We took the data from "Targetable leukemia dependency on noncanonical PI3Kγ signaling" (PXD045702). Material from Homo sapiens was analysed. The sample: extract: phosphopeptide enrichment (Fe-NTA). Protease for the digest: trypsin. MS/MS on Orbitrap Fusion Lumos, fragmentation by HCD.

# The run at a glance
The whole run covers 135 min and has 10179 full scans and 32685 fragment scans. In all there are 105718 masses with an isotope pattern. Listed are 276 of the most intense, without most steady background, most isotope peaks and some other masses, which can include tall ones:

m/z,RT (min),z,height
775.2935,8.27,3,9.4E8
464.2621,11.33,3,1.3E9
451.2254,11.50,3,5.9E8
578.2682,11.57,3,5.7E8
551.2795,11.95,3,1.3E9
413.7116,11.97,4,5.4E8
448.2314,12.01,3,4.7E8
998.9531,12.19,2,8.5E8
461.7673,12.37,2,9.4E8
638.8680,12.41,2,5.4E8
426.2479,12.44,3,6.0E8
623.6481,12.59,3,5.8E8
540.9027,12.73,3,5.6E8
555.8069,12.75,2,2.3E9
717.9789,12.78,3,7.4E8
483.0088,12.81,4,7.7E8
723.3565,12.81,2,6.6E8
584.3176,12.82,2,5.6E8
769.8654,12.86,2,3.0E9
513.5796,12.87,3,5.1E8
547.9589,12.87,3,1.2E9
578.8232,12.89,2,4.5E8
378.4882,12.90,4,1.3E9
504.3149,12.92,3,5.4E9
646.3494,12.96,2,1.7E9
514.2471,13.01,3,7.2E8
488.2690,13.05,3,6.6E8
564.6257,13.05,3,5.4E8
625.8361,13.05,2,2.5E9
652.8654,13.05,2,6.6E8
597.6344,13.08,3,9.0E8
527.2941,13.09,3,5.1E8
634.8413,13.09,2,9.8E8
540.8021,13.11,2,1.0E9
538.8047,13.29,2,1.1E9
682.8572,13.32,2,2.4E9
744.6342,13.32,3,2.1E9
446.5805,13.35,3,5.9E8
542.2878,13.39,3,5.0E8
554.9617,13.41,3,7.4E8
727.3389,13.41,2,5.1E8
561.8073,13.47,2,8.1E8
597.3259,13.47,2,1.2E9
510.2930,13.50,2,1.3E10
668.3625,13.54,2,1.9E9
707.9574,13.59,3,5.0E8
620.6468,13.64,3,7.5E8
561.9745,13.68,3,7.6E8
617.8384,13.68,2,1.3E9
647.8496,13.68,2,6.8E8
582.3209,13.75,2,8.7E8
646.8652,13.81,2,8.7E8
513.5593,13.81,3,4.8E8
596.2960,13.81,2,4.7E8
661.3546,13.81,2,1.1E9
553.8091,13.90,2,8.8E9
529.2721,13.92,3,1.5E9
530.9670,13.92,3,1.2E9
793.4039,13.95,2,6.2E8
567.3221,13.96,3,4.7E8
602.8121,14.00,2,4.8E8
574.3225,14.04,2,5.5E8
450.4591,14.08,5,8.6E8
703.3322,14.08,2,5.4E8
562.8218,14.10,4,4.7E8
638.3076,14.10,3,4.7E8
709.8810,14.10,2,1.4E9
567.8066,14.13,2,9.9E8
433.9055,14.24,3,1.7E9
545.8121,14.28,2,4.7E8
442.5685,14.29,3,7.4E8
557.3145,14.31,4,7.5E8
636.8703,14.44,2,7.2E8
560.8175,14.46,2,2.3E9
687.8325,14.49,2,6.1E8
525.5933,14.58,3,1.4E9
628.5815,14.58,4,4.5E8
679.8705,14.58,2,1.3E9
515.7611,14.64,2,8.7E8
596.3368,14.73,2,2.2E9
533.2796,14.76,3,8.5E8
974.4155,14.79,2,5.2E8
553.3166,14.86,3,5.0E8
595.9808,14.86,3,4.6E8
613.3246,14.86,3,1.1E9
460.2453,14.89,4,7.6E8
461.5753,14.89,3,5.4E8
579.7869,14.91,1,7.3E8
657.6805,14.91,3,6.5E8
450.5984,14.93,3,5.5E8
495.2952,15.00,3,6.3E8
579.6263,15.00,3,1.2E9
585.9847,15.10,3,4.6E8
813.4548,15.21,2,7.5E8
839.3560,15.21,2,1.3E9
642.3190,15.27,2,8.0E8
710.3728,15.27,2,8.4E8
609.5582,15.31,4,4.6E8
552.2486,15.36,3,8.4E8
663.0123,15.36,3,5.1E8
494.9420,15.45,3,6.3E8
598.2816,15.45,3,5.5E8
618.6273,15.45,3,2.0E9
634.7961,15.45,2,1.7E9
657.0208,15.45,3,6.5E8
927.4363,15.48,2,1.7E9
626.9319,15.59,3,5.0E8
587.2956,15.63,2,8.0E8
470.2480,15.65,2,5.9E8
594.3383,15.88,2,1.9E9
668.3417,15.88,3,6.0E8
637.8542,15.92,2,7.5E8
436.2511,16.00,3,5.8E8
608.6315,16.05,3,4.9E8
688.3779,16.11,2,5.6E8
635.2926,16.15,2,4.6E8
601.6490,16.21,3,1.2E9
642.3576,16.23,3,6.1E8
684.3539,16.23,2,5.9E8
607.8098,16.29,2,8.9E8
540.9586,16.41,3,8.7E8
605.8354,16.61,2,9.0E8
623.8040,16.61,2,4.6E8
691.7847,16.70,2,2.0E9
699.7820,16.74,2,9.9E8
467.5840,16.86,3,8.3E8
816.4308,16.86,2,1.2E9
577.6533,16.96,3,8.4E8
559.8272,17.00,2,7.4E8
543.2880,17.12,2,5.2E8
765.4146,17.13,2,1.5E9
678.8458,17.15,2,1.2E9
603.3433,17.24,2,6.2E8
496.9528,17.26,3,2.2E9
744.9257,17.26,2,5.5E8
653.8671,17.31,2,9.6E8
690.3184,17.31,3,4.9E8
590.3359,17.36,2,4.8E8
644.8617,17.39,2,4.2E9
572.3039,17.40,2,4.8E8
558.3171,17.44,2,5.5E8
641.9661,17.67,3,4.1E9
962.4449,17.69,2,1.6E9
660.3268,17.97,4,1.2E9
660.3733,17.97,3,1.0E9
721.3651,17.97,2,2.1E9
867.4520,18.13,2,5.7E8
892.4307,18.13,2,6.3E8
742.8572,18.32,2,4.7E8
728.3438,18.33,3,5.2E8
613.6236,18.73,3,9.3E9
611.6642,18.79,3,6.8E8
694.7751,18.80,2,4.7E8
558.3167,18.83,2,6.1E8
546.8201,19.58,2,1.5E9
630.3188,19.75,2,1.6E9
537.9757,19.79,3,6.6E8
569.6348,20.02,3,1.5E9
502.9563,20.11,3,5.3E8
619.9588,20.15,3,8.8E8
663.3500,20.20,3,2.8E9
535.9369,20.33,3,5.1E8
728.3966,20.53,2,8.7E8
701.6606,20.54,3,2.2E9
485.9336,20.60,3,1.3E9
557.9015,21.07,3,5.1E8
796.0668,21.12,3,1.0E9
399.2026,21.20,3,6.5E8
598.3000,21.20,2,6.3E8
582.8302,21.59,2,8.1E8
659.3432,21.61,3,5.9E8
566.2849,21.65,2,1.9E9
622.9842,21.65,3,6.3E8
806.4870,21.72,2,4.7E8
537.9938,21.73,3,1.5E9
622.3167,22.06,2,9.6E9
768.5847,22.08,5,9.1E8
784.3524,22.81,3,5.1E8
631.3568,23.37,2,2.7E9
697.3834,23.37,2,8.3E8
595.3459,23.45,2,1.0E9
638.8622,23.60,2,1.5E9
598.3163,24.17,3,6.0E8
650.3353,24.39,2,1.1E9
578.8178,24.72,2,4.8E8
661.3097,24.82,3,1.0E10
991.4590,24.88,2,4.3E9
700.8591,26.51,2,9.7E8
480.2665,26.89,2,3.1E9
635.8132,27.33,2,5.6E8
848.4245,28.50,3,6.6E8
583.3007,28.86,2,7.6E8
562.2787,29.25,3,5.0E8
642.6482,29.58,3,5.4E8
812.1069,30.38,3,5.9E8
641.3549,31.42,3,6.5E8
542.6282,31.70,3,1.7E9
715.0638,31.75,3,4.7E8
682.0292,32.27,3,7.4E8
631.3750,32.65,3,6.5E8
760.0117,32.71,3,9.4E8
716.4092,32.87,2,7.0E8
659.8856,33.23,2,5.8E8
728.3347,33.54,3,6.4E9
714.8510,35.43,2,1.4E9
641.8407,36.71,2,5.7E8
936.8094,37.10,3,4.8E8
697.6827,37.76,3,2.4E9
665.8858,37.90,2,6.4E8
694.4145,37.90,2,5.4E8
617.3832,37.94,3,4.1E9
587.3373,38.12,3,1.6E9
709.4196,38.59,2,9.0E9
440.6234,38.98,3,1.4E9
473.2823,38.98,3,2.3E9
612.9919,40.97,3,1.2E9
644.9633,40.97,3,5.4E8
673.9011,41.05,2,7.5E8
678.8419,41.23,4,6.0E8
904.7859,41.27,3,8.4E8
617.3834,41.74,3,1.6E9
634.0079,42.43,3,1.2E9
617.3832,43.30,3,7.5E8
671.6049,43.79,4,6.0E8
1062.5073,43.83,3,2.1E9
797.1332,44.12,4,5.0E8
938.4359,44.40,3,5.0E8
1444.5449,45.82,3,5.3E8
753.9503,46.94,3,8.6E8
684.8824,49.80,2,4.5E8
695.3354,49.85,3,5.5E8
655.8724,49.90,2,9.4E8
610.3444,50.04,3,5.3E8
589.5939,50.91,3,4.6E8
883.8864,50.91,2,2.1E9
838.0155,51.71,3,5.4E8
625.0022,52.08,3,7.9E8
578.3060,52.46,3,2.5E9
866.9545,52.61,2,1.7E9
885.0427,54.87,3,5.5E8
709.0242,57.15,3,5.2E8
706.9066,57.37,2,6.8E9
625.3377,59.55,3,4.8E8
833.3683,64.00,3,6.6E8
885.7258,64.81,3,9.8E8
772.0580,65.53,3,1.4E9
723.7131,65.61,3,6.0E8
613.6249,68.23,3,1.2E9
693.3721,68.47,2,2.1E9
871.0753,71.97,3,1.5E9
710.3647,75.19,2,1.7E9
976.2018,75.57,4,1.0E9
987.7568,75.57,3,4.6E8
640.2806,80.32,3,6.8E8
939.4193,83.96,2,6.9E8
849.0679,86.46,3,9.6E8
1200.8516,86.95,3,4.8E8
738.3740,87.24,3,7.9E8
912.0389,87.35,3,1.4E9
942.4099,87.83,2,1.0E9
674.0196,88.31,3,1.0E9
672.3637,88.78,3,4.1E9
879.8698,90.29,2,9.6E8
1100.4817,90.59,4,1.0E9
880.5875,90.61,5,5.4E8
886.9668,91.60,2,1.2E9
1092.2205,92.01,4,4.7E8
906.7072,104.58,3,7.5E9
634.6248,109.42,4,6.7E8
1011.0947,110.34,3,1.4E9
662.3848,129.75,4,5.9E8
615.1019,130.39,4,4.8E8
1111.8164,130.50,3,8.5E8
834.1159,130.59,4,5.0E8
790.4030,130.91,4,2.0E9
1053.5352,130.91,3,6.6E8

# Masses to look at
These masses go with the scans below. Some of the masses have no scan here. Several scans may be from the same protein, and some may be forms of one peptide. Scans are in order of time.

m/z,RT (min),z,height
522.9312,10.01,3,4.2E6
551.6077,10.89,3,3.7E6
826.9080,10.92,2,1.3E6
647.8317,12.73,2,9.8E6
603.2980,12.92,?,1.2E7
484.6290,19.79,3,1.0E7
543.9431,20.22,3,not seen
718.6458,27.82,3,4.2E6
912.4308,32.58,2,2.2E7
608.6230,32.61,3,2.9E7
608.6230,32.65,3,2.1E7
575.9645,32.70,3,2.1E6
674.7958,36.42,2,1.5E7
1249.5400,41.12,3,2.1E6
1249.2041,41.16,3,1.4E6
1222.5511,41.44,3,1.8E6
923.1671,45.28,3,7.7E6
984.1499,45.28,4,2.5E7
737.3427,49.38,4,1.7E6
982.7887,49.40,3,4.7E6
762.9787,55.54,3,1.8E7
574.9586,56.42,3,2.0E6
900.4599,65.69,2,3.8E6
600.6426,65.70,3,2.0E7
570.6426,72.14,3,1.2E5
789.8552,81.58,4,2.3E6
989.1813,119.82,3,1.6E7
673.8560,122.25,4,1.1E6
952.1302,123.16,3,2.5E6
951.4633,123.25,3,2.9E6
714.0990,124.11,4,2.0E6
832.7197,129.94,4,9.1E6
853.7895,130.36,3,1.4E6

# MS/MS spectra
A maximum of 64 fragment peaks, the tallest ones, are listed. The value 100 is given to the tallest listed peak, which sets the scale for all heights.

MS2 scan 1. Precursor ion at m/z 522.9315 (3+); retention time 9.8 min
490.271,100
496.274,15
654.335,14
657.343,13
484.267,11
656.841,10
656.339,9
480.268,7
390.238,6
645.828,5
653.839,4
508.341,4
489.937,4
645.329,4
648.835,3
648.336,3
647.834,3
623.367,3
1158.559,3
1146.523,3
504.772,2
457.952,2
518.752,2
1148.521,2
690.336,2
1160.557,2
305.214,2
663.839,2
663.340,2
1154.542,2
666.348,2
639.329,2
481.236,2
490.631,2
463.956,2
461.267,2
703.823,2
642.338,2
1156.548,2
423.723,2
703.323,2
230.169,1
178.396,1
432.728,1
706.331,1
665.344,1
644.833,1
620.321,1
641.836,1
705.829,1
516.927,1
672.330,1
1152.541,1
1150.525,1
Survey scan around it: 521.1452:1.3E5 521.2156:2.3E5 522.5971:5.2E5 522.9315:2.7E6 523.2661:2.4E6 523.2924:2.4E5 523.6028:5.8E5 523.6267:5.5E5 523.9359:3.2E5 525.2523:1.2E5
Likeliest peptide: [TMTpro]-SS[Phospho]NDRDGK[TMTpro]
Probability correct: 50%
Next best: [TMTpro]-S[Phospho]SNDRDGK[TMTpro] (50%)
Source protein: Splicing regulatory glutamine/lysine-rich protein 1 (SREK1, Q8WXA9)
Annotation (best match): whole tag (305.214); y4^2+ (390.238); b5-H3PO4^2+ (423.723); b2-H3PO4 (461.267); b6-H3PO4^2+ (481.236); precursor-H3PO4^3+ (490.271); y6^2+ (504.772); y2 (508.341); precursor-H2O^3+ (516.927); y3 (623.367); b4-H3PO4 (690.336)

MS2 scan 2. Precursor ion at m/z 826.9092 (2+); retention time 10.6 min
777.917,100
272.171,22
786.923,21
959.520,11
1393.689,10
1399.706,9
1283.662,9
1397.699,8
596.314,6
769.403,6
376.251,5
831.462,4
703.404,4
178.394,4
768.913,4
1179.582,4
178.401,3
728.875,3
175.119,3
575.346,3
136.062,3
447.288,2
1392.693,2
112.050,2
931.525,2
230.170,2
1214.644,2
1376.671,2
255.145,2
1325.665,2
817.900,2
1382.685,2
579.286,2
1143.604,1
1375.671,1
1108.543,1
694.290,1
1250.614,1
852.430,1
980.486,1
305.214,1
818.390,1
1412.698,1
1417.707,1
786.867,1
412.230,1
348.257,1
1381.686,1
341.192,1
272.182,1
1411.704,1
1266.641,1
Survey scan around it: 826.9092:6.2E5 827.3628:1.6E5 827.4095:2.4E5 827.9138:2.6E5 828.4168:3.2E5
Likeliest peptide: [TMTpro]-AAQQQQPSAS[Phospho]PR
Probability correct: 99%
Next best: none found
Source protein: Protein polybromo-1 (PBRM1, Q86U86)
Annotation: y1 (175.119); y2-NH3 (255.145); y2 (272.171); whole tag (305.214); y3-H3PO4 (341.192); a1 (348.257); b1 (376.251); y4-H3PO4 (412.230); b2 (447.288); b3 (575.346); y6-H3PO4 (596.314); y6 (694.290); b4 (703.404); precursor-H3PO4^2+ (777.917); precursor-H2O^2+ (817.900); precursor-NH3^2+ (818.390); b5 (831.462); y8-H3PO4 (852.430); a6 (931.525); b6 (959.520); y9-H3PO4 (980.486); y10-H3PO4 (1108.543); b8 (1143.604); y11-H3PO4 (1179.582); b9 (1214.644); b10-H3PO4 (1283.662)

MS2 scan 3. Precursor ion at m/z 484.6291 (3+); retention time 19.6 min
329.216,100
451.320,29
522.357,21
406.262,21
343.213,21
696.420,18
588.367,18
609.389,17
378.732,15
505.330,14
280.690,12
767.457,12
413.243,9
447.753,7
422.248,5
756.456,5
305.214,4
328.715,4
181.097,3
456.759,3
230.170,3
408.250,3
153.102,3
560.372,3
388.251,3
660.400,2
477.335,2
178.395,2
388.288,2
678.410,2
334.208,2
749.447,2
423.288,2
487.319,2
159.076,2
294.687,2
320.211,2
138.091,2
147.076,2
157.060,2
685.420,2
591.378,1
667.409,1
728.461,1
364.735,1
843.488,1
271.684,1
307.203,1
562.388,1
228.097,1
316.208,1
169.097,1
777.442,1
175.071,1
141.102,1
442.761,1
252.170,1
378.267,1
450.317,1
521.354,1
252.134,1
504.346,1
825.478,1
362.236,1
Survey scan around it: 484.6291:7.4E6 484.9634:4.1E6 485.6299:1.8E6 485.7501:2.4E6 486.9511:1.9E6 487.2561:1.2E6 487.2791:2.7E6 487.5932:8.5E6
Likeliest peptide: [TMTpro]-TVT[Dehydrated]PASSAK[TMTpro]
Probability correct: 90%
Next best: none found
Source protein: Dihydropyrimidinase-related protein 2 (DPYSL2, Q16555)
Annotation: internal-PA-CO (141.102); internal-SS-CO (147.076); internal-T[Dehydrated]P-CO (153.102); internal-SS-H2O (157.060); internal-AS (159.076); internal-PA (169.097); internal-SS (175.071); internal-T[Dehydrated]P (181.097); internal-T[Dehydrated]PA (252.134); whole tag (305.214); a1 (378.267); b1 (406.262); y1 (451.320); a2 (477.335); b2-H2O (487.319); y2-H2O (504.346); b2 (505.330); y2 (522.357); a3 (560.372); b3 (588.367); y3-H2O (591.378); y3 (609.389); b4-H2O (667.409); y4-H2O (678.410); b4 (685.420); y4 (696.420); a5 (728.461); y5-H2O (749.447); b5 (756.456); y5 (767.457); b6-H2O (825.478); b6 (843.488)

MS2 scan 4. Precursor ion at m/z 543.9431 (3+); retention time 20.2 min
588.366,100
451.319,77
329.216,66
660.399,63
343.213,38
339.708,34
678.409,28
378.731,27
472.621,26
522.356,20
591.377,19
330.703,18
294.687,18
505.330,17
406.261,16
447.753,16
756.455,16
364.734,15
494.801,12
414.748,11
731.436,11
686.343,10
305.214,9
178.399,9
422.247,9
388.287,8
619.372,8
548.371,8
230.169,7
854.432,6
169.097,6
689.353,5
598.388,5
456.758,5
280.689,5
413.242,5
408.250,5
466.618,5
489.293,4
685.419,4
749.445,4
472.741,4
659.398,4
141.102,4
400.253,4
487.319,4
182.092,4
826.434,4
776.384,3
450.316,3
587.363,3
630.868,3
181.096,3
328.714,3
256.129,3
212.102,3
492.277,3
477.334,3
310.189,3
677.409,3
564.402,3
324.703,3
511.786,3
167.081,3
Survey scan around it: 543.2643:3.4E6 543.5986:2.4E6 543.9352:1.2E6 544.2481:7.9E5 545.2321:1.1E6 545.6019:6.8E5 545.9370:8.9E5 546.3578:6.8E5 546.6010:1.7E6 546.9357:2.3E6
Against scan 3, the neutral mass is about 177.94 Da heavier. Shared peaks include scan 3's b1, b2, y1 and y2.
Likeliest peptide: [TMTpro]-TVT[Phospho]PASS[Phospho]AK[TMTpro]
Probability correct: 99%
Next best: none found
Source protein: Dihydropyrimidinase-related protein 2 (DPYSL2, Q16555)
Annotation: internal-PA-CO (141.102); internal-PA (169.097); internal-PAS (256.129); whole tag (305.214); y4-H3PO4^2+ (339.708); b1 (406.261); y1 (451.319); y6^2+ (472.741); a2 (477.334); b2-H2O (487.319); b2 (505.330); y2 (522.356); b3-H3PO4 (588.366); y3-H3PO4 (591.377); y4-H3PO4 (678.409); b4-H3PO4 (685.419); b3 (686.343); y3 (689.353); y5-H3PO4 (749.445); b5-H3PO4 (756.455); y4 (776.384); a5 (826.434); b5 (854.432)

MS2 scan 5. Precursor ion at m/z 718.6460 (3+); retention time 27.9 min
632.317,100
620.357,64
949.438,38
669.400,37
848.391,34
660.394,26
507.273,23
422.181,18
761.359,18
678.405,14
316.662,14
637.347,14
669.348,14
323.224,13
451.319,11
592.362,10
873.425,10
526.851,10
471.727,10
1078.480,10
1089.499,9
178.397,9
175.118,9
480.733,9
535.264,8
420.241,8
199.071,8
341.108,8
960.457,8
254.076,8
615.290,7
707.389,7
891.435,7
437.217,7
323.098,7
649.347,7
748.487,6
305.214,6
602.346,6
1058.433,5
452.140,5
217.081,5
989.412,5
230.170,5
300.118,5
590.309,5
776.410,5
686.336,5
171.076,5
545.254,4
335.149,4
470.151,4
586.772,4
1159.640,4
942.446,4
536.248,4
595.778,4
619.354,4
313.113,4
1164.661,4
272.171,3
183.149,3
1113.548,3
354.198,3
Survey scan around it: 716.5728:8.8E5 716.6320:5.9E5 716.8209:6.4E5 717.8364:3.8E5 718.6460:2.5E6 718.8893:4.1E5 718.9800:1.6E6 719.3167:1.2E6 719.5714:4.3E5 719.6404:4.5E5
Likeliest peptide: [TMTpro]-DSISS[Phospho]DSETSEPLSC[Carbamidomethyl]R
Probability correct: 98%
Next best: none found
Source protein: Lysine-specific demethylase 4A (KDM4A, O75164)
Annotation: y1 (175.118); internal-SE-H2O (199.071); internal-SE (217.081); whole tag (305.214); y5^2+ (316.662); y2 (335.149); b1 (420.241); y3 (422.181); b2 (507.273); y4 (535.264); a3 (592.362); b3-H2O (602.346); y5-NH3 (615.290); b3 (620.357); y5 (632.317); b4 (707.389); y6 (761.359); b5-H3PO4 (776.410); y7 (848.391); b6-H3PO4 (891.435); y8 (949.438); b6 (989.412); b7-H2O (1058.433); y9 (1078.480)

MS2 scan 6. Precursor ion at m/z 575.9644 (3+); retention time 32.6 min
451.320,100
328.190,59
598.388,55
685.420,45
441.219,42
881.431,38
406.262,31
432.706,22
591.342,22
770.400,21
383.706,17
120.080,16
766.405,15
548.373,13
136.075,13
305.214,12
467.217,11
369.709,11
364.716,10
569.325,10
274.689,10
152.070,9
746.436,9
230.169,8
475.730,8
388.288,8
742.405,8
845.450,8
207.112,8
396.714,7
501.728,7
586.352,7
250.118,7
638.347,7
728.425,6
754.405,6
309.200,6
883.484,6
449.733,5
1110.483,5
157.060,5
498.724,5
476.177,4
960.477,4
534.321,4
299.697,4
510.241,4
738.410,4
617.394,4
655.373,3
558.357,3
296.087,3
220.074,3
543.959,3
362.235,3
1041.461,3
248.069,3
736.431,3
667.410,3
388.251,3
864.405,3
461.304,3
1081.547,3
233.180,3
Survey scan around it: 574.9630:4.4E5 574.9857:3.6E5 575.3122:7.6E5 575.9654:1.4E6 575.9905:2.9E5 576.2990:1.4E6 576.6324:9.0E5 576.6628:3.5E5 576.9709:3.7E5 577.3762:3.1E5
Likeliest peptide: [TMTpro]-TYS[Dehydrated]QDC[Carbamidomethyl]SFK[TMTpro]
Probability correct: 90%
Next best: none found
Source protein: Protein polybromo-1 (PBRM1, Q86U86)
Annotation: imm F (120.080); imm Y (136.075); internal-C[Carbamidomethyl]S-CO (220.074); internal-C[Carbamidomethyl]S (248.069); y2^2+ (299.697); whole tag (305.214); b1 (406.262); y1 (451.320); internal-YS[Dehydrated]QD (476.177); b2 (569.325); y2 (598.388); b3 (638.347); y3-H2O (667.410); y3 (685.420); a4 (738.410); b4 (766.405); y4 (845.450); b5-NH3 (864.405); b5 (881.431); y5 (960.477); b6 (1041.461); b7-H2O (1110.483)

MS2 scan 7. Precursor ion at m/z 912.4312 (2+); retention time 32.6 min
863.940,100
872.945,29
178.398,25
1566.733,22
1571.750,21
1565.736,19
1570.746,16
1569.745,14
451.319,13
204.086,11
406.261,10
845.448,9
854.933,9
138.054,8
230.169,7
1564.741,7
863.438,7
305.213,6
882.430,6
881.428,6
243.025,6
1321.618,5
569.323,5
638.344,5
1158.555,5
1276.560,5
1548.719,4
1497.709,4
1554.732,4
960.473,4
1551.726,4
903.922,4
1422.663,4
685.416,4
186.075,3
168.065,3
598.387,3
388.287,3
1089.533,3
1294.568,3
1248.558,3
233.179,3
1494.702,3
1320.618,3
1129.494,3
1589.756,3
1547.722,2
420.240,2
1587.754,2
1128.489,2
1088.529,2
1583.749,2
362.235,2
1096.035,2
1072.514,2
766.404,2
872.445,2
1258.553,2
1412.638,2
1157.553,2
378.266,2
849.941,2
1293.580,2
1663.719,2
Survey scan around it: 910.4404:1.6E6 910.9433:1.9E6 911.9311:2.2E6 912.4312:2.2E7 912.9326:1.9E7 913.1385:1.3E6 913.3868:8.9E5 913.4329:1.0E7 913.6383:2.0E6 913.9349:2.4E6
Relative to scan 6, the neutral mass is about 97.98 Da heavier. Recurring here: that scan's b1, b2, y1, y2, y3, y4 and y5.
Likeliest peptide: [TMTpro]-TYS[Phospho]QDC[Carbamidomethyl]SFK[TMTpro]
Probability correct: 99%
Next best: none found
Source protein: Protein polybromo-1 (PBRM1, Q86U86)
Annotation: whole tag (305.213); a1 (378.266); b1 (406.261); y1 (451.319); b2 (569.323); y2 (598.387); b3-H3PO4 (638.344); y3 (685.416); b4-H3PO4 (766.404); y4 (845.448); precursor-H3PO4^2+ (863.438); b5-H3PO4 (881.428); b5-H3PO4 M+1 (882.430); precursor-NH3^2+ (903.922); y5 (960.473); y6 (1088.529); b7-H3PO4 (1128.489); b7-H3PO4 M+1 (1129.494); y7-H3PO4 (1157.553); y8-H3PO4 (1320.618)

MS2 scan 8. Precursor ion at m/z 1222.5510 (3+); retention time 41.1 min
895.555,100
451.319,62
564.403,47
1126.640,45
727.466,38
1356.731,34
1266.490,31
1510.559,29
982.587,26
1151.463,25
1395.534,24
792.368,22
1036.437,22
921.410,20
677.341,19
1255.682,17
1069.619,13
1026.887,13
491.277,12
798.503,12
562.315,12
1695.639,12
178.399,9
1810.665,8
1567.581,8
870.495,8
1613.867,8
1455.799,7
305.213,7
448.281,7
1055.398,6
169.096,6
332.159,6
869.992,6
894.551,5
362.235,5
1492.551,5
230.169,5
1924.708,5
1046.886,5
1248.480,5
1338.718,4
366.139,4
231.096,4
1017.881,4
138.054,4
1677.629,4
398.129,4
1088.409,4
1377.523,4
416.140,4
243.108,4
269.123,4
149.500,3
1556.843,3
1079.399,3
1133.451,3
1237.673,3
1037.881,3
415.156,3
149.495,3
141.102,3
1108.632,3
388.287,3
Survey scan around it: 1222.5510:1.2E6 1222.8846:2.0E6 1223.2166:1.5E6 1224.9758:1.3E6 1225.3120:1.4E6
Likeliest peptide: [TMTpro]-GEADDEDDDEDGQDNQGTVTEGSSPAYLK[TMTpro]
Probability correct: 99%
Next best: none found
Source protein: Protein polybromo-1 (PBRM1, Q86U86)
Annotation: internal-PA-CO (141.102); internal-PA (169.096); internal-TE (231.096); internal-NQ (243.108); whole tag (305.213); internal-PAY (332.159); b1 (362.235); internal-GQDN (415.156); internal-DGQD (416.140); y5^2+ (448.281); y1 (451.319); b2 (491.277); b3 (562.315); y2 (564.403); b4 (677.341); y3 (727.466); b5 (792.368); y4 (798.503); y5 (895.555); b6 (921.410); y6 (982.587); b7 (1036.437); y7 (1069.619); y8-H2O (1108.632); y8 (1126.640); b8-H2O (1133.451); b8 (1151.463); y9-H2O (1237.673); b9-H2O (1248.480); y9 (1255.682); b9 (1266.490); y10-H2O (1338.718); y10 (1356.731); b10-H2O (1377.523); b10 (1395.534); y11 (1455.799); b11-H2O (1492.551); b11 (1510.559); y12 (1556.843); b12 (1567.581); y13 (1613.867); b13-H2O (1677.629); b13 (1695.639); b14 (1810.665); b15 (1924.708)

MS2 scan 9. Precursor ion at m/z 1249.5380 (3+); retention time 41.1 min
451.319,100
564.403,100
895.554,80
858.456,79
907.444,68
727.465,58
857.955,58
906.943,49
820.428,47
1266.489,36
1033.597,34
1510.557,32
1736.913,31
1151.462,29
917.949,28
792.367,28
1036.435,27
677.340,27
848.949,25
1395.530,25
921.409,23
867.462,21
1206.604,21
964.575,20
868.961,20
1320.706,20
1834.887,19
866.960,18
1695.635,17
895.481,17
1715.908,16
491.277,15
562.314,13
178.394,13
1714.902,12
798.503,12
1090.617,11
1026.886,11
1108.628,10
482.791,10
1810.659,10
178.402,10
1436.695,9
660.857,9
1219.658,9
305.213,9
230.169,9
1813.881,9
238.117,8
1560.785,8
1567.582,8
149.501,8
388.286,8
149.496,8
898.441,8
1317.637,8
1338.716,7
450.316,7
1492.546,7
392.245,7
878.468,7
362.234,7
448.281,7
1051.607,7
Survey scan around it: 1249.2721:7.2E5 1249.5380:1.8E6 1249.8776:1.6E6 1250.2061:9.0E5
Likeliest peptide: [TMTpro]-GEADDEDDDEDGQDNQGTVTEGSS[Phospho]PAYLK[TMTpro] via the M+1 peak
Probability correct: 98%
Next best: none found
Source protein: Protein polybromo-1 (PBRM1, Q86U86)
Annotation: whole tag (305.213); b1 (362.234); y5^2+ (448.281); y1 (451.319); y6-H3PO4^2+ (482.791); b2 (491.277); b3 (562.314); y2 (564.403); b4 (677.340); y3 (727.465); b5 (792.367); y4 (798.503); y5 (895.554); b6 (921.409); y6-H3PO4 (964.575); b7 (1036.435); y7-H3PO4 (1051.607); y8-H3PO4 (1108.628); b8 (1151.462); y8 (1206.604); b9 (1266.489); y9-H2O (1317.637); y10-H3PO4 (1338.716); b10 (1395.530); y10 (1436.695); b11-H2O (1492.546); b11 (1510.557); b12 (1567.582); b13 (1695.635); b14 (1810.659)

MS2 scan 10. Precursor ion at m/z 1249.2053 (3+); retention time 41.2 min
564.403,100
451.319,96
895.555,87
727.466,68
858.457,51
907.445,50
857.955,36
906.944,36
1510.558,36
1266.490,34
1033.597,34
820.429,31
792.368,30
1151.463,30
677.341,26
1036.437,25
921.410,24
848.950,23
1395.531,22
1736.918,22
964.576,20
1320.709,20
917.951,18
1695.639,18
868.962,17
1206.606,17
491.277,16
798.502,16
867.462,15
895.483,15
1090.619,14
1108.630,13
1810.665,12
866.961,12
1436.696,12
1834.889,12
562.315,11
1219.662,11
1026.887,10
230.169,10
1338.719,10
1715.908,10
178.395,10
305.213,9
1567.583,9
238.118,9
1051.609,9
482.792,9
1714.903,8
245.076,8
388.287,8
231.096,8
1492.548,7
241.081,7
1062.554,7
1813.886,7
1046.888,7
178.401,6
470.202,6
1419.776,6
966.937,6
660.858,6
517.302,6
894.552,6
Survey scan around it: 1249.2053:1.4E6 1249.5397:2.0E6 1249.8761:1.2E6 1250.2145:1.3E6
Against scan 8, this peptide measures about 79.96 Da heavier. Shared peaks include that scan's b12, b13, b14, y1, y2, y3, y4 and y5. Shifted by that mass: scan 8's y6 to 1062.554, y8 to 1206.606, y10 to 1436.696.
Likeliest peptide: [TMTpro]-GEADDEDDDEDGQDNQGTVTEGSS[Phospho]PAYLK[TMTpro]
Probability correct: 99%
Next best: none found
Source protein: Protein polybromo-1 (PBRM1, Q86U86)
Annotation: internal-TE (231.096); internal-DE (245.076); whole tag (305.213); y1 (451.319); y6-H3PO4^2+ (482.792); b2 (491.277); b3 (562.315); y2 (564.403); b4 (677.341); y3 (727.466); b5 (792.368); y4 (798.502); y5 (895.555); b6 (921.410); y6-H3PO4 (964.576); b7 (1036.437); y7-H3PO4 (1051.609); y6 (1062.554); y8-H3PO4 (1108.630); b8 (1151.463); y8 (1206.606); b9 (1266.490); y10-H3PO4 (1338.719); b10 (1395.531); y10 (1436.696); b11-H2O (1492.548); b11 (1510.558); b12 (1567.583); b13 (1695.639); b14 (1810.665)

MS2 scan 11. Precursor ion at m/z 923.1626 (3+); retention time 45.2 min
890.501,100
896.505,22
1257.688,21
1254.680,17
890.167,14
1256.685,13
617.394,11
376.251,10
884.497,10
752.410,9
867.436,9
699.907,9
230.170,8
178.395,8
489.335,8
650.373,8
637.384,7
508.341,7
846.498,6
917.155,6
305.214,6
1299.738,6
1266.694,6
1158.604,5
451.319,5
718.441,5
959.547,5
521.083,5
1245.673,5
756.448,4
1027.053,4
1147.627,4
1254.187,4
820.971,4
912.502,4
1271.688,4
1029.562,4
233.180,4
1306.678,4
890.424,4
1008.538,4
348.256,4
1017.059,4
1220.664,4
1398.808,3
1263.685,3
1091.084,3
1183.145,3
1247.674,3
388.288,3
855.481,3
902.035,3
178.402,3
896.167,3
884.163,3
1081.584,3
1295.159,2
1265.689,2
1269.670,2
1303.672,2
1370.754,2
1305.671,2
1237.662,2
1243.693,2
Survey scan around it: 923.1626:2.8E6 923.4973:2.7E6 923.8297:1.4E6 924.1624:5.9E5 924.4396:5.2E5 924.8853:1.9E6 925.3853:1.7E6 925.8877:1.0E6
Likeliest peptide: [TMTpro]-ALQTQNS[Phospho]EIVK[TMTpro]DDEGK[TMTpro]
Probability correct: 99%
Next best: none found
Source protein: Metal-response element-binding transcription factor 2 (MTF2, Q9Y483)
Annotation: whole tag (305.214); a1 (348.256); b1 (376.251); y1 (451.319); b2 (489.335); y2 (508.341); b3 (617.394); y3 (637.384); y6^2+ (650.373); y7^2+ (699.907); b4 (718.441); y4 (752.410); y8^2+ (756.448); y9^2+ (820.971); b5 (846.498); y10-H3PO4^2+ (855.481); y5 (867.436); precursor-H3PO4^3+ (890.501); b11-H3PO4^2+ (902.035); y11-H3PO4^2+ (912.502); precursor-H2O^3+ (917.155); b12-H3PO4^2+ (959.547); b12^2+ (1008.538); b13-H3PO4^2+ (1017.059); y13-H3PO4^2+ (1027.053); b7-H3PO4 (1029.562); b14-H3PO4^2+ (1081.584); y14-H3PO4^2+ (1091.084); y15-H3PO4^2+ (1147.627); b8-H3PO4 (1158.604); b9-H3PO4 (1271.688); y6 (1299.738); b10-H3PO4 (1370.754); y7 (1398.808)

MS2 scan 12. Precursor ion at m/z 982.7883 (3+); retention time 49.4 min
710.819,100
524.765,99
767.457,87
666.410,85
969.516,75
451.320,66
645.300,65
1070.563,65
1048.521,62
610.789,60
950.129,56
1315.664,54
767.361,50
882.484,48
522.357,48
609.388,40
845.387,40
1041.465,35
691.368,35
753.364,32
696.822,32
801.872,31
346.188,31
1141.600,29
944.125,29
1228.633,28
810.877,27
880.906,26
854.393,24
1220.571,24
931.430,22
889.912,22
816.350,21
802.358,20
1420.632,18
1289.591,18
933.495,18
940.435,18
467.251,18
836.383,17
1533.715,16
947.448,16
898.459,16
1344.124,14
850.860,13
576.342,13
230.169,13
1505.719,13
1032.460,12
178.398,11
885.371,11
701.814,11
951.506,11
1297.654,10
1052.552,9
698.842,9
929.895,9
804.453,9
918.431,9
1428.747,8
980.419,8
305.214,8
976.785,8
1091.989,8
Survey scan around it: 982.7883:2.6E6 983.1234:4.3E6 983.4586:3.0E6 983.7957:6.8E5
Likeliest peptide: [TMTpro]-RDDIEDGDS[Phospho]MISSATSDTGSAK[TMTpro]
Probability correct: 99%
Next best: none found
Source protein: Protein polybromo-1 (PBRM1, Q86U86)
Annotation: whole tag (305.214); b3^2+ (346.188); y1 (451.320); b5^2+ (467.251); y2 (522.357); b6^2+ (524.765); b2 (576.342); y3 (609.388); b8^2+ (610.789); b9-H3PO4^2+ (645.300); y4 (666.410); b3 (691.368); b10-H3PO4^2+ (710.819); b11-H3PO4^2+ (767.361); y5 (767.457); b4 (804.453); b12-H3PO4^2+ (810.877); b11^2+ (816.350); b12-H2O^2+ (850.860); b13-H3PO4^2+ (854.393); y6 (882.484); b14-H3PO4^2+ (889.912); b14-H2O^2+ (929.895); b5 (933.495); b15-H3PO4^2+ (940.435); precursor-H3PO4^3+ (950.129); y7-H2O (951.506); y7 (969.516); precursor-H2O^3+ (976.785); b15-H2O^2+ (980.419); b17-H3PO4^2+ (1041.465); b6 (1048.521); y8-H2O (1052.552); y8 (1070.563); b18-H3PO4^2+ (1091.989); y9 (1141.600); b8 (1220.571); y10 (1228.633); b9-H3PO4 (1289.591); y11-H2O (1297.654); y11 (1315.664); b10-H3PO4 (1420.632); y12 (1428.747); b11-H3PO4 (1533.715)

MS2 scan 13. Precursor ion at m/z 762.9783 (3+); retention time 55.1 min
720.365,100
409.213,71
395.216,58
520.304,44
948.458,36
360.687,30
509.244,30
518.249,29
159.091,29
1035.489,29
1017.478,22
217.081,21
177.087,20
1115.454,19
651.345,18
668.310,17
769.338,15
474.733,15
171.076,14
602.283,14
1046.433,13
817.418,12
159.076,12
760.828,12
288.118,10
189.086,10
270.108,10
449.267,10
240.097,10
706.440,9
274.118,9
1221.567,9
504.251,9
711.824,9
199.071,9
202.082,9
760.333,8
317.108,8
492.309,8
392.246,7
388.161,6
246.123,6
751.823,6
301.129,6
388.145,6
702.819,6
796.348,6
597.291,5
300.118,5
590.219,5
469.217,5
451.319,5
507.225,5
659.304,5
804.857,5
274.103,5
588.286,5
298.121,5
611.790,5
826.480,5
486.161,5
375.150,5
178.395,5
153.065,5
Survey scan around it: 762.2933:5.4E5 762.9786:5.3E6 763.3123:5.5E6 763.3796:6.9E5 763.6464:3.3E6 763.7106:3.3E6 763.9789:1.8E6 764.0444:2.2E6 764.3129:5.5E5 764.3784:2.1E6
Likeliest peptide: [TMTpro]-SGAMS[Phospho]PMSWNSDASTSEAS
Probability correct: 99%
Next best: none found
Source protein: FAS-associated death domain protein (FADD, Q13158)
Annotation: y2-H2O (159.076); imm W (159.091); internal-ST-H2O (171.076); y2 (177.087); internal-ST (189.086); internal-SE-H2O (199.071); internal-NS (202.082); internal-SE (217.081); internal-SW-CO (246.123); internal-SDA (274.103); internal-SW (274.118); y3-H2O (288.118); internal-WN (301.129); internal-NSD (317.108); y4-H2O (375.150); internal-NSDA (388.145); internal-SWN (388.161); b1 (392.246); b2 (449.267); a3 (492.309); b3 (520.304); b4 (651.345); b5-H3PO4 (720.365); b6-H3PO4 (817.418); b7-H3PO4 (948.458); b8-H3PO4 (1035.489); b7 (1046.433); b8-H2O (1115.454); b9-H3PO4 (1221.567)

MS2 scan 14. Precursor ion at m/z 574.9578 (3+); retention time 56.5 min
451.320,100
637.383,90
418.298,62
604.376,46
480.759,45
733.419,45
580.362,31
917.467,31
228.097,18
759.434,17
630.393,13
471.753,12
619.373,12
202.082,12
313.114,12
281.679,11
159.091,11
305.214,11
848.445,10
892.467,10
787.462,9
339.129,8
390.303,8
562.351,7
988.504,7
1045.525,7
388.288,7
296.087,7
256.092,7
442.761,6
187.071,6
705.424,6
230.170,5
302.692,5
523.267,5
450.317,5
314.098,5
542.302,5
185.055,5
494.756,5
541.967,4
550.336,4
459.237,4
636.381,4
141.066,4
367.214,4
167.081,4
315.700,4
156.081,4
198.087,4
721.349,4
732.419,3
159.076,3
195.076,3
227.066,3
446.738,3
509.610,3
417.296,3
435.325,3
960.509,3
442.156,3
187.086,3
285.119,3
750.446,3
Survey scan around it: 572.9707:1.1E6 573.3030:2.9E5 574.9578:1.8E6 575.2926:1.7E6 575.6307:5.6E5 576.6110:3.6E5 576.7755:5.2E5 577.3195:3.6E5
Likeliest peptide: [TMTpro]-LWEDS[Phospho]AGEK[TMTpro]
Probability correct: 99%
Next best: none found
Source protein: Protein polybromo-1 (PBRM1, Q86U86)
Annotation: internal-GE-CO (159.076); imm W (159.091); internal-GE (187.071); y2-H2O^2+ (281.679); whole tag (305.214); a1 (390.303); b1 (418.298); y6-H3PO4^2+ (446.738); y1 (451.320); precursor-H3PO4^3+ (542.302); y2-H2O (562.351); y2 (580.362); b2 (604.376); y3-H2O (619.373); y3 (637.383); a3 (705.424); b3 (733.419); b4 (848.445); y6-H3PO4 (892.467); b5-H3PO4 (917.467); b6-H3PO4 (988.504); b7-H3PO4 (1045.525)

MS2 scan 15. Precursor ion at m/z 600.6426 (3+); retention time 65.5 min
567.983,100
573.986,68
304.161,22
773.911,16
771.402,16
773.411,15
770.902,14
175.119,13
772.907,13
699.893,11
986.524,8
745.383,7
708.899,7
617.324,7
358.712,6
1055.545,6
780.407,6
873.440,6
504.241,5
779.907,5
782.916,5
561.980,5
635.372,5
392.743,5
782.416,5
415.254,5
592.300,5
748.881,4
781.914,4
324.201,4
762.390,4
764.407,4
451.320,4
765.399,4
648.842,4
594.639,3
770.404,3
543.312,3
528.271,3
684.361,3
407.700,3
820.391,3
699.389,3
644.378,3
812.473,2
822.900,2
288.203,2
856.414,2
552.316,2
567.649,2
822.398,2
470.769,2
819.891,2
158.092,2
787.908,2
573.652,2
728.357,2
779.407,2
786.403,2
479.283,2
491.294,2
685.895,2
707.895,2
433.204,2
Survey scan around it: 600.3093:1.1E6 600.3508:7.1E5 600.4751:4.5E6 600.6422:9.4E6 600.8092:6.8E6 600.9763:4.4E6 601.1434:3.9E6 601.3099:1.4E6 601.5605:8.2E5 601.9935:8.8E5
Likeliest peptide: [TMTpro]-WRS[Phospho]LQQLAEER
Probability correct: 99%
Next best: none found
Source protein: Spectrin alpha chain, non-erythrocytic 1 (SPTAN1, Q13813)
Annotation: y1-NH3 (158.092); y1 (175.119); y2 (304.161); b2^2+ (324.201); b3-H3PO4^2+ (358.712); b3^2+ (407.700); b4-H3PO4^2+ (415.254); y3 (433.204); b5-H3PO4^2+ (479.283); b1 (491.294); y4 (504.241); b5^2+ (528.271); b6-H3PO4^2+ (543.312); precursor-H3PO4^3+ (567.983); b6^2+ (592.300); precursor-H2O^3+ (594.639); y5 (617.324); b8-H3PO4^2+ (635.372); b7^2+ (648.842); b8^2+ (684.361); b9-H3PO4^2+ (699.893); y6-NH3 (728.357); y6 (745.383); b9^2+ (748.881); b10-H3PO4^2+ (764.407); a3 (786.403); y7-NH3 (856.414); y7 (873.440); y8 (986.524)

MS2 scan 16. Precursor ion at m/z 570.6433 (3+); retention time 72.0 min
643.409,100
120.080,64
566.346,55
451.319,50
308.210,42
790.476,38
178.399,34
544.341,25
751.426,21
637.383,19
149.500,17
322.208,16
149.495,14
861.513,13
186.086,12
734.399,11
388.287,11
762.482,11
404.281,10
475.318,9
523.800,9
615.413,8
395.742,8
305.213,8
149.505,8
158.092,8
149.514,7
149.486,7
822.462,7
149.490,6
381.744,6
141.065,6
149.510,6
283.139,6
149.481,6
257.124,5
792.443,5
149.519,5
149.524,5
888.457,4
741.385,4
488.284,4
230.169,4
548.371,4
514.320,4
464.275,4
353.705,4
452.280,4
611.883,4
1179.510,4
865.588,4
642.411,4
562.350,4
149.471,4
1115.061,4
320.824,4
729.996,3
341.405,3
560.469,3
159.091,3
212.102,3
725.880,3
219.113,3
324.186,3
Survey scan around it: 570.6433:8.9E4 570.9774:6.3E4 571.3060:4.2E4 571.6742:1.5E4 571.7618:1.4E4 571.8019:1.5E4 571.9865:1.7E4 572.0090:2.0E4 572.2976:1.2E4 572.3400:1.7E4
Likeliest peptide: [TMTpro]-VAS[Phospho]VFANADK[TMTpro]
Probability correct: 99%
Next best: none found
Source protein: Protein polybromo-1 (PBRM1, Q86U86)
Annotation: imm F (120.080); internal-AN-CO (158.092); internal-AN (186.086); internal-FA (219.113); internal-ANA (257.124); whole tag (305.213); b1 (404.281); y1 (451.319); b2 (475.318); b3-H3PO4 (544.341); y2 (566.346); y3 (637.383); b4-H3PO4 (643.409); y4-NH3 (734.399); b4 (741.385); y4 (751.426); b5-H3PO4 (790.476); y5 (822.462); b6-H3PO4 (861.513); b5 (888.457)

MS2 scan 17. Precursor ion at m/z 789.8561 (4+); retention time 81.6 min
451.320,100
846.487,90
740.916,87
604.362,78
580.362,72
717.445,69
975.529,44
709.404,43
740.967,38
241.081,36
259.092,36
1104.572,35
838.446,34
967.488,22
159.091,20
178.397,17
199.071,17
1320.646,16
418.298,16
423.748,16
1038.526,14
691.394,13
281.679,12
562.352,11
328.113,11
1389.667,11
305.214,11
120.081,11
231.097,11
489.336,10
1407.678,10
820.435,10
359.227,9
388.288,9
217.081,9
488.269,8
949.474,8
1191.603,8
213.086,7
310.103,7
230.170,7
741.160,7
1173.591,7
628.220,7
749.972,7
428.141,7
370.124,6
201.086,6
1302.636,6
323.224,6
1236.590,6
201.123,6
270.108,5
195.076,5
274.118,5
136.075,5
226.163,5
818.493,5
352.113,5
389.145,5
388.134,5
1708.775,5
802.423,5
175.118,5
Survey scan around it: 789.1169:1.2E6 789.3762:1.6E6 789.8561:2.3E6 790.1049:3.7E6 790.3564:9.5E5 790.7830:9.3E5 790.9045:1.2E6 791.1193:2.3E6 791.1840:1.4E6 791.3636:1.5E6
Likeliest peptide: [TMTpro]-LADLEEESESWDNS[Phospho]EAEEEEK[TMTpro]
Probability correct: 95%
Next best: none found
Source protein: Folliculin (FLCN, Q8NFG4)
Annotation: imm W (159.091); internal-ES-H2O (199.071); internal-EA (201.086); internal-ES (217.081); y1^2+ (226.163); internal-EE-CO (231.097); internal-EE-H2O (241.081); internal-EE (259.092); internal-SW (274.118); y2-H2O^2+ (281.679); whole tag (305.214); internal-EEE-H2O (370.124); internal-EEE (388.134); internal-SWD (389.145); b1 (418.298); y1 (451.320); b2 (489.336); y2-H2O (562.352); y2 (580.362); b3 (604.362); y3-H2O (691.394); y3 (709.404); b4 (717.445); a5 (818.493); y4-H2O (820.435); y4 (838.446); b5 (846.487); y5-H2O (949.474); y5 (967.488); b6 (975.529); y6 (1038.526); b7 (1104.572); b8-H2O (1173.591); b8 (1191.603); y8-H3PO4 (1236.590); b9-H2O (1302.636); b9 (1320.646); b10-H2O (1389.667); b10 (1407.678); b12 (1708.775)

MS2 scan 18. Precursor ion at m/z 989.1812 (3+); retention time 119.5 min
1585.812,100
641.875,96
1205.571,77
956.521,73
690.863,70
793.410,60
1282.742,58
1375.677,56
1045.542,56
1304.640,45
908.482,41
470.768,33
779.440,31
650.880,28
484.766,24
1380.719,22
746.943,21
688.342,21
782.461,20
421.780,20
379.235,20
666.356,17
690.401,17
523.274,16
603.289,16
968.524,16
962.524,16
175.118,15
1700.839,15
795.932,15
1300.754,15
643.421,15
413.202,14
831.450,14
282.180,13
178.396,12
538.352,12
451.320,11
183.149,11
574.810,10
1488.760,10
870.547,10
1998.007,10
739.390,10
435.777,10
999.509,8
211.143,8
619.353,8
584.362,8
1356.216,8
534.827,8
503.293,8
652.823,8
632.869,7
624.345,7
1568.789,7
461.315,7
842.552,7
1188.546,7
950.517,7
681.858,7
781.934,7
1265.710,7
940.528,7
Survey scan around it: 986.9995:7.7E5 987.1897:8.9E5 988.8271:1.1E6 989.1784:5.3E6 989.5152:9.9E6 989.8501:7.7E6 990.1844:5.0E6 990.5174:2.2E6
Likeliest peptide: [TMTpro]-RLS[Phospho]NLPTVDPIAVC[Carbamidomethyl]HELYNTIR
Probability correct: 99%
Next best: none found
Source protein: Protein polybromo-1 (PBRM1, Q86U86)
Annotation: y1 (175.118); internal-LP-CO (183.149); internal-LP (211.143); internal-PIA (282.180); b4-H3PO4^2+ (379.235); internal-PTVD (413.202); b5-H3PO4^2+ (435.777); b1 (461.315); b5^2+ (484.766); y4 (503.293); y8^2+ (523.274); b7-H3PO4^2+ (534.827); b7-H2O^2+ (574.810); b8-H3PO4^2+ (584.362); y9^2+ (603.289); b8-H2O^2+ (624.345); b9-H3PO4^2+ (641.875); b3-H3PO4 (643.421); y10^2+ (652.823); y5 (666.356); b9-H2O^2+ (681.858); y11^2+ (688.342); b10-H3PO4^2+ (690.401); b9^2+ (690.863); b10^2+ (739.390); b11-H3PO4^2+ (746.943); y6 (779.440); b12-H3PO4^2+ (782.461); y13^2+ (793.410); b11^2+ (795.932); b12^2+ (831.450); b5-H3PO4 (870.547); y7 (908.482); a5 (940.528); b5-H2O (950.517); precursor-H3PO4^3+ (956.521); b5 (968.524); y17^2+ (999.509); y8 (1045.542); y9-NH3 (1188.546); y9 (1205.571); b9-H3PO4 (1282.742); y10 (1304.640); y11 (1375.677); b9 (1380.719); y12 (1488.760); y13-NH3 (1568.789); y13 (1585.812); y14 (1700.839); y17 (1998.007)

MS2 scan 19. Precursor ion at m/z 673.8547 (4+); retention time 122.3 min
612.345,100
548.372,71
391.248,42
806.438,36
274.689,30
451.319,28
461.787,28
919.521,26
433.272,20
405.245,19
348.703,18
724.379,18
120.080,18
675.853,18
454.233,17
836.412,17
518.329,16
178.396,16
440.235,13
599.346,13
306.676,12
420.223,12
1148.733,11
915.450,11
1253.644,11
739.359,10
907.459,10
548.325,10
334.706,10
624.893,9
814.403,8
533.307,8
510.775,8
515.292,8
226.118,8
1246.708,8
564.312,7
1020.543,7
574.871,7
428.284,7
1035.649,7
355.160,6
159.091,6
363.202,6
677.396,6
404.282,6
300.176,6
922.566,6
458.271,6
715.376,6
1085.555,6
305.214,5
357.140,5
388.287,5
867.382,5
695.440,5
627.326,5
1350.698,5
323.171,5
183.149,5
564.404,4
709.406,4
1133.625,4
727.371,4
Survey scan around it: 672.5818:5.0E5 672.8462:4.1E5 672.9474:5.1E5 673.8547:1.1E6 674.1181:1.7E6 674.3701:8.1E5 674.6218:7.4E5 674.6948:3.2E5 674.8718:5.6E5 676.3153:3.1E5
Likeliest peptide: [TMTpro]-VC[Carbamidomethyl]LEIPQEVS[Phospho]QSELFPK[TMTpro] via the M+1 peak
Probability correct: 50%
Next best: [TMTpro]-VC[Carbamidomethyl]LEIPQEVSQS[Phospho]ELFPK[TMTpro] via the M+1 peak (45%)
Source protein: Lysine-specific demethylase 4A (KDM4A, O75164)
Annotation (best match): imm F (120.080); y2^2+ (274.689); whole tag (305.214); internal-PQE (355.160); b1 (404.282); y1 (451.319); y2 (548.372); b2 (564.312); b3 (677.396); y3 (695.440); b4 (806.438); b5 (919.521)

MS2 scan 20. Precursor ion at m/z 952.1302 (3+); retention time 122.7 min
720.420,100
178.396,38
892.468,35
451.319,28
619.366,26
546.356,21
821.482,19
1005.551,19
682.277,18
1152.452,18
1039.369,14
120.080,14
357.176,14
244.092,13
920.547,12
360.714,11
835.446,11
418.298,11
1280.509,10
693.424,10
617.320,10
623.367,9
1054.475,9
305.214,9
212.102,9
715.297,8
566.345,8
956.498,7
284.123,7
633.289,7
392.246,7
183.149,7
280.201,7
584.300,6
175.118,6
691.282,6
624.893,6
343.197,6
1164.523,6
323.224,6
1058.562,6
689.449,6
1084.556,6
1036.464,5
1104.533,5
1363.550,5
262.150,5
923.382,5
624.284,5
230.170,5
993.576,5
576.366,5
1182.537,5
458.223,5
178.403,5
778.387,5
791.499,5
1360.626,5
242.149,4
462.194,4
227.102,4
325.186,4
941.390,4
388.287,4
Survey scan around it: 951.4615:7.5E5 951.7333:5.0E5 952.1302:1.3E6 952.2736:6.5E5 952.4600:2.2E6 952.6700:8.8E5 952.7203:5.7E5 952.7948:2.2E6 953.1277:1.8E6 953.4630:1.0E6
Likeliest peptide: not identified

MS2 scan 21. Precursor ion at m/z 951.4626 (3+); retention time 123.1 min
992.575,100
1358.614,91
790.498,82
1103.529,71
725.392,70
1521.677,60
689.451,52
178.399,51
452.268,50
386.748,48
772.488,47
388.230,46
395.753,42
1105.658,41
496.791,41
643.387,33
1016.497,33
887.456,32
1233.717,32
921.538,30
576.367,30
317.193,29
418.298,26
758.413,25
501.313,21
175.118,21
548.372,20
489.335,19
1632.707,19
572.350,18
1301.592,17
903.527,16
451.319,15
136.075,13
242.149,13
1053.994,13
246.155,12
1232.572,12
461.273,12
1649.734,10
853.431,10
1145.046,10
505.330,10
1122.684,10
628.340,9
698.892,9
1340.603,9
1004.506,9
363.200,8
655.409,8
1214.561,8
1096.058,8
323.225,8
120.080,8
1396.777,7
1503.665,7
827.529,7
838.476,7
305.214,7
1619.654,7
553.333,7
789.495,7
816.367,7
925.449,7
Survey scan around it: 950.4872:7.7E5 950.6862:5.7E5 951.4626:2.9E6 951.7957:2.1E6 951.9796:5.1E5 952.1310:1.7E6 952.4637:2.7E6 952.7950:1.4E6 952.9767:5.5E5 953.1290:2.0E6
Likeliest peptide: [TMTpro]-LSAITMALQYGS[Phospho]ESEEDAALAAAR
Probability correct: 99%
Next best: none found
Source protein: Protein polybromo-1 (PBRM1, Q86U86)
Annotation: imm Y (136.075); y1 (175.118); internal-LQ (242.149); y2 (246.155); whole tag (305.214); y3 (317.193); y4 (388.230); b1 (418.298); y5 (501.313); b2 (505.330); a3 (548.372); y6 (572.350); b3 (576.367); y7 (643.387); b4 (689.451); y8 (758.413); b5-H2O (772.488); b5 (790.498); y9 (887.456); b6-H2O (903.527); b6 (921.538); b7 (992.575); y10 (1016.497); y11 (1103.529); b8 (1105.658); y12-H2O (1214.561); y12 (1232.572); b9 (1233.717); y13-H3PO4 (1301.592); y14-H3PO4 (1358.614); b10 (1396.777); y15-H3PO4 (1521.677); y15 (1619.654); y16-H3PO4 (1649.734)

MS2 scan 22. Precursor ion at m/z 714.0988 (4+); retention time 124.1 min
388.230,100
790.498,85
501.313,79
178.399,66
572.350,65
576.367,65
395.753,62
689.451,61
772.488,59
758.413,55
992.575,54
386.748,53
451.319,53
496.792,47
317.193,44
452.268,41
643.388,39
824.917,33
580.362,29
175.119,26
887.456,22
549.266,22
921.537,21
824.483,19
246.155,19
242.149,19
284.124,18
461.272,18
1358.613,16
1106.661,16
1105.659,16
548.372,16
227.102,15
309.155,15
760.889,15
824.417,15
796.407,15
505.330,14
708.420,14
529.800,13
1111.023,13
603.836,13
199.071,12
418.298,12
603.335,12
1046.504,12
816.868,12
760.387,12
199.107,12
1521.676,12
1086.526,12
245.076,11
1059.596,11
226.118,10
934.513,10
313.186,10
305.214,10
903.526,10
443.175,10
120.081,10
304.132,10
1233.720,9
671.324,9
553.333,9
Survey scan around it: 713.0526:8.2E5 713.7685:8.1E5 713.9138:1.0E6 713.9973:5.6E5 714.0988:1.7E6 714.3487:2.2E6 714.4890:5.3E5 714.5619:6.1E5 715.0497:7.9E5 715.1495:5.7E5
Likeliest peptide: [TMTpro]-LSAITMALQYGSES[Phospho]EEDAALAAAR via the M+1 peak
Probability correct: 55%
Next best: [TMTpro]-LSAITMALQYGS[Phospho]ESEEDAALAAAR via the M+1 peak (40%)
Source protein: Protein polybromo-1 (PBRM1, Q86U86)
Annotation (best match): y1 (175.119); internal-LQ (242.149); internal-ED (245.076); y2 (246.155); internal-TMA (304.132); whole tag (305.214); internal-ALQ (313.186); y3 (317.193); y4 (388.230); b1 (418.298); y5 (501.313); b2 (505.330); a3 (548.372); y6 (572.350); b3 (576.367); y7 (643.388); b4 (689.451); y8 (758.413); b5-H2O (772.488); b5 (790.498); y9 (887.456); b6-H2O (903.526); b6 (921.537); b7 (992.575); b8 (1105.659); b8 M+1 (1106.661); b9 (1233.720); y14-H3PO4 (1358.613); y15-H3PO4 (1521.676)

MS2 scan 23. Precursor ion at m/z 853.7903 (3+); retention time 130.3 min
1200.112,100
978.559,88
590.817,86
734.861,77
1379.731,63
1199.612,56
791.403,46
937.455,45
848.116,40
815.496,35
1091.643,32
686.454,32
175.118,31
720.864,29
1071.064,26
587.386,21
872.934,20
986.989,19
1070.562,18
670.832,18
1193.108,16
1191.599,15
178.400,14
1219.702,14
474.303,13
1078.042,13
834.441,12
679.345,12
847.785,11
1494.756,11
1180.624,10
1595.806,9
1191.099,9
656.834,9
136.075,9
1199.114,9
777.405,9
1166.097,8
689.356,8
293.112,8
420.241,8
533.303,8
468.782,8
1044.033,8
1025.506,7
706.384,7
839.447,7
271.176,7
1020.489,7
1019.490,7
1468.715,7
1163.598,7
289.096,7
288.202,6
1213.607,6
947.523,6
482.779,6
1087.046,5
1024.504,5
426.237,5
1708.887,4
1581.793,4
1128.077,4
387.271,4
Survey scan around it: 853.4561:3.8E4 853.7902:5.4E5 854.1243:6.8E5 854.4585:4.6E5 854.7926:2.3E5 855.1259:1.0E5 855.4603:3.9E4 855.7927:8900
Likeliest peptide: [TMTpro]-DRFQLTDC[Carbamidomethyl]QIYEVLSVIR
Probability correct: 99%
Next best: none found
Source protein: Dihydropyrimidinase-related protein 2 (DPYSL2, Q16555)
Annotation: imm Y (136.075); y1 (175.118); y2-NH3 (271.176); y2 (288.202); internal-C[Carbamidomethyl]Q (289.096); internal-YE (293.112); y3 (387.271); b1 (420.241); b4^2+ (426.237); y4 (474.303); b5^2+ (482.779); b6^2+ (533.303); y5 (587.386); b7^2+ (590.817); b8^2+ (670.832); y6 (686.454); b3-NH3 (706.384); b9^2+ (734.861); b10^2+ (791.403); y7 (815.496); b4-NH3 (834.441); precursor-H2O^3+ (847.785); precursor-NH3^3+ (848.116); b11^2+ (872.934); b12^2+ (937.455); b5-NH3 (947.523); y8 (978.559); b13^2+ (986.989); y17^2+ (1070.562); y17^2+ M+1 (1071.064); b15-H2O^2+ (1078.042); b15^2+ (1087.046); y9 (1091.643); b16-NH3^2+ (1128.077); b7-NH3 (1163.598); b7 (1180.624); y10 (1219.702); y11 (1379.731); b9 (1468.715); y12 (1494.756); b10 (1581.793); y13 (1595.806); y14 (1708.887)

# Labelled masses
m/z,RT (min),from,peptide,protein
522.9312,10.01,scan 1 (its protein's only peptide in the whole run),[TMTpro]-SS[Phospho]NDRDGK[TMTpro] (site uncertain),SREK1 (rests on one peptide)
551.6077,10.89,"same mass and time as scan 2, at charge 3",[TMTpro]-AAQQQQPSAS[Phospho]PR,PBRM1
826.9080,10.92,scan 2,[TMTpro]-AAQQQQPSAS[Phospho]PR,PBRM1
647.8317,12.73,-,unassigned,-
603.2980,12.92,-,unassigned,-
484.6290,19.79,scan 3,[TMTpro]-TVT[Dehydrated]PASSAK[TMTpro],DPYSL2
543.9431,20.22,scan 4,[TMTpro]-TVT[Phospho]PASS[Phospho]AK[TMTpro],DPYSL2
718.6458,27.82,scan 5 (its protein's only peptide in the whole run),[TMTpro]-DSISS[Phospho]DSETSEPLSC[Carbamidomethyl]R,KDM4A (rests on one peptide)
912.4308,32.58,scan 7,[TMTpro]-TYS[Phospho]QDC[Carbamidomethyl]SFK[TMTpro],PBRM1
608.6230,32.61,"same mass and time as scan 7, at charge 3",[TMTpro]-TYS[Phospho]QDC[Carbamidomethyl]SFK[TMTpro],PBRM1
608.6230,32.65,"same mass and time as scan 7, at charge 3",[TMTpro]-TYS[Phospho]QDC[Carbamidomethyl]SFK[TMTpro],PBRM1
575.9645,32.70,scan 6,[TMTpro]-TYS[Dehydrated]QDC[Carbamidomethyl]SFK[TMTpro],PBRM1
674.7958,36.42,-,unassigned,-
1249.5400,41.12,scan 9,[TMTpro]-GEADDEDDDEDGQDNQGTVTEGSS[Phospho]PAYLK[TMTpro] via the M+1 peak,PBRM1
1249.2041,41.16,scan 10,[TMTpro]-GEADDEDDDEDGQDNQGTVTEGSS[Phospho]PAYLK[TMTpro],PBRM1
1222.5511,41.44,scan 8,[TMTpro]-GEADDEDDDEDGQDNQGTVTEGSSPAYLK[TMTpro],PBRM1
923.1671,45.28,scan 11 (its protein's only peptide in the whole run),[TMTpro]-ALQTQNS[Phospho]EIVK[TMTpro]DDEGK[TMTpro],MTF2 (rests on one peptide)
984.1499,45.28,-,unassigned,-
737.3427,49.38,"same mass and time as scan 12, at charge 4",[TMTpro]-RDDIEDGDS[Phospho]MISSATSDTGSAK[TMTpro],PBRM1
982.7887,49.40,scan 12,[TMTpro]-RDDIEDGDS[Phospho]MISSATSDTGSAK[TMTpro],PBRM1
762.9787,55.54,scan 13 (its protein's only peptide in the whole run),[TMTpro]-SGAMS[Phospho]PMSWNSDASTSEAS,FADD (rests on one peptide)
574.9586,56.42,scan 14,[TMTpro]-LWEDS[Phospho]AGEK[TMTpro],PBRM1
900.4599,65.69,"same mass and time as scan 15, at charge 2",[TMTpro]-WRS[Phospho]LQQLAEER,SPTAN1
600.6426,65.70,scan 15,[TMTpro]-WRS[Phospho]LQQLAEER,SPTAN1
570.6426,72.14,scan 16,[TMTpro]-VAS[Phospho]VFANADK[TMTpro],PBRM1
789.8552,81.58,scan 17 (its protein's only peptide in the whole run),[TMTpro]-LADLEEESESWDNS[Phospho]EAEEEEK[TMTpro],FLCN (rests on one peptide)
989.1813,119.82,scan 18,[TMTpro]-RLS[Phospho]NLPTVDPIAVC[Carbamidomethyl]HELYNTIR,PBRM1
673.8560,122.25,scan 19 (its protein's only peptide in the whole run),[TMTpro]-VC[Carbamidomethyl]LEIPQEVS[Phospho]QSELFPK[TMTpro] via the M+1 peak (site uncertain),KDM4A (rests on one peptide)
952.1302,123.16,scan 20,unassigned,-
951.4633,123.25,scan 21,[TMTpro]-LSAITMALQYGS[Phospho]ESEEDAALAAAR,PBRM1
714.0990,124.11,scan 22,[TMTpro]-LSAITMALQYGSES[Phospho]EEDAALAAAR via the M+1 peak (site uncertain),PBRM1
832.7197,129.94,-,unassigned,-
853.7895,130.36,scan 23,[TMTpro]-DRFQLTDC[Carbamidomethyl]QIYEVLSVIR,DPYSL2

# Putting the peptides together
- Scans 2, 6, 7, 8, 9, 10, 12, 14, 16, 18, 21 and 22: 8 peptides of Protein polybromo-1 (PBRM1, Q86U86). These scans cover residues 37-58, 155-183, 342-365, 490-511, 946-954, 983-991, 1097-1106 and 1444-1455 of its 1689 residues.
- Scans 3, 4 and 23: 2 peptides of Dihydropyrimidinase-related protein 2 (DPYSL2, Q16555). These scans cover residues 172-189 and 512-520 of its 572 residues.
- Scans 5 and 19: 2 peptides of Lysine-specific demethylase 4A (KDM4A, O75164). These scans cover residues 401-417 and 519-534 of its 1064 residues.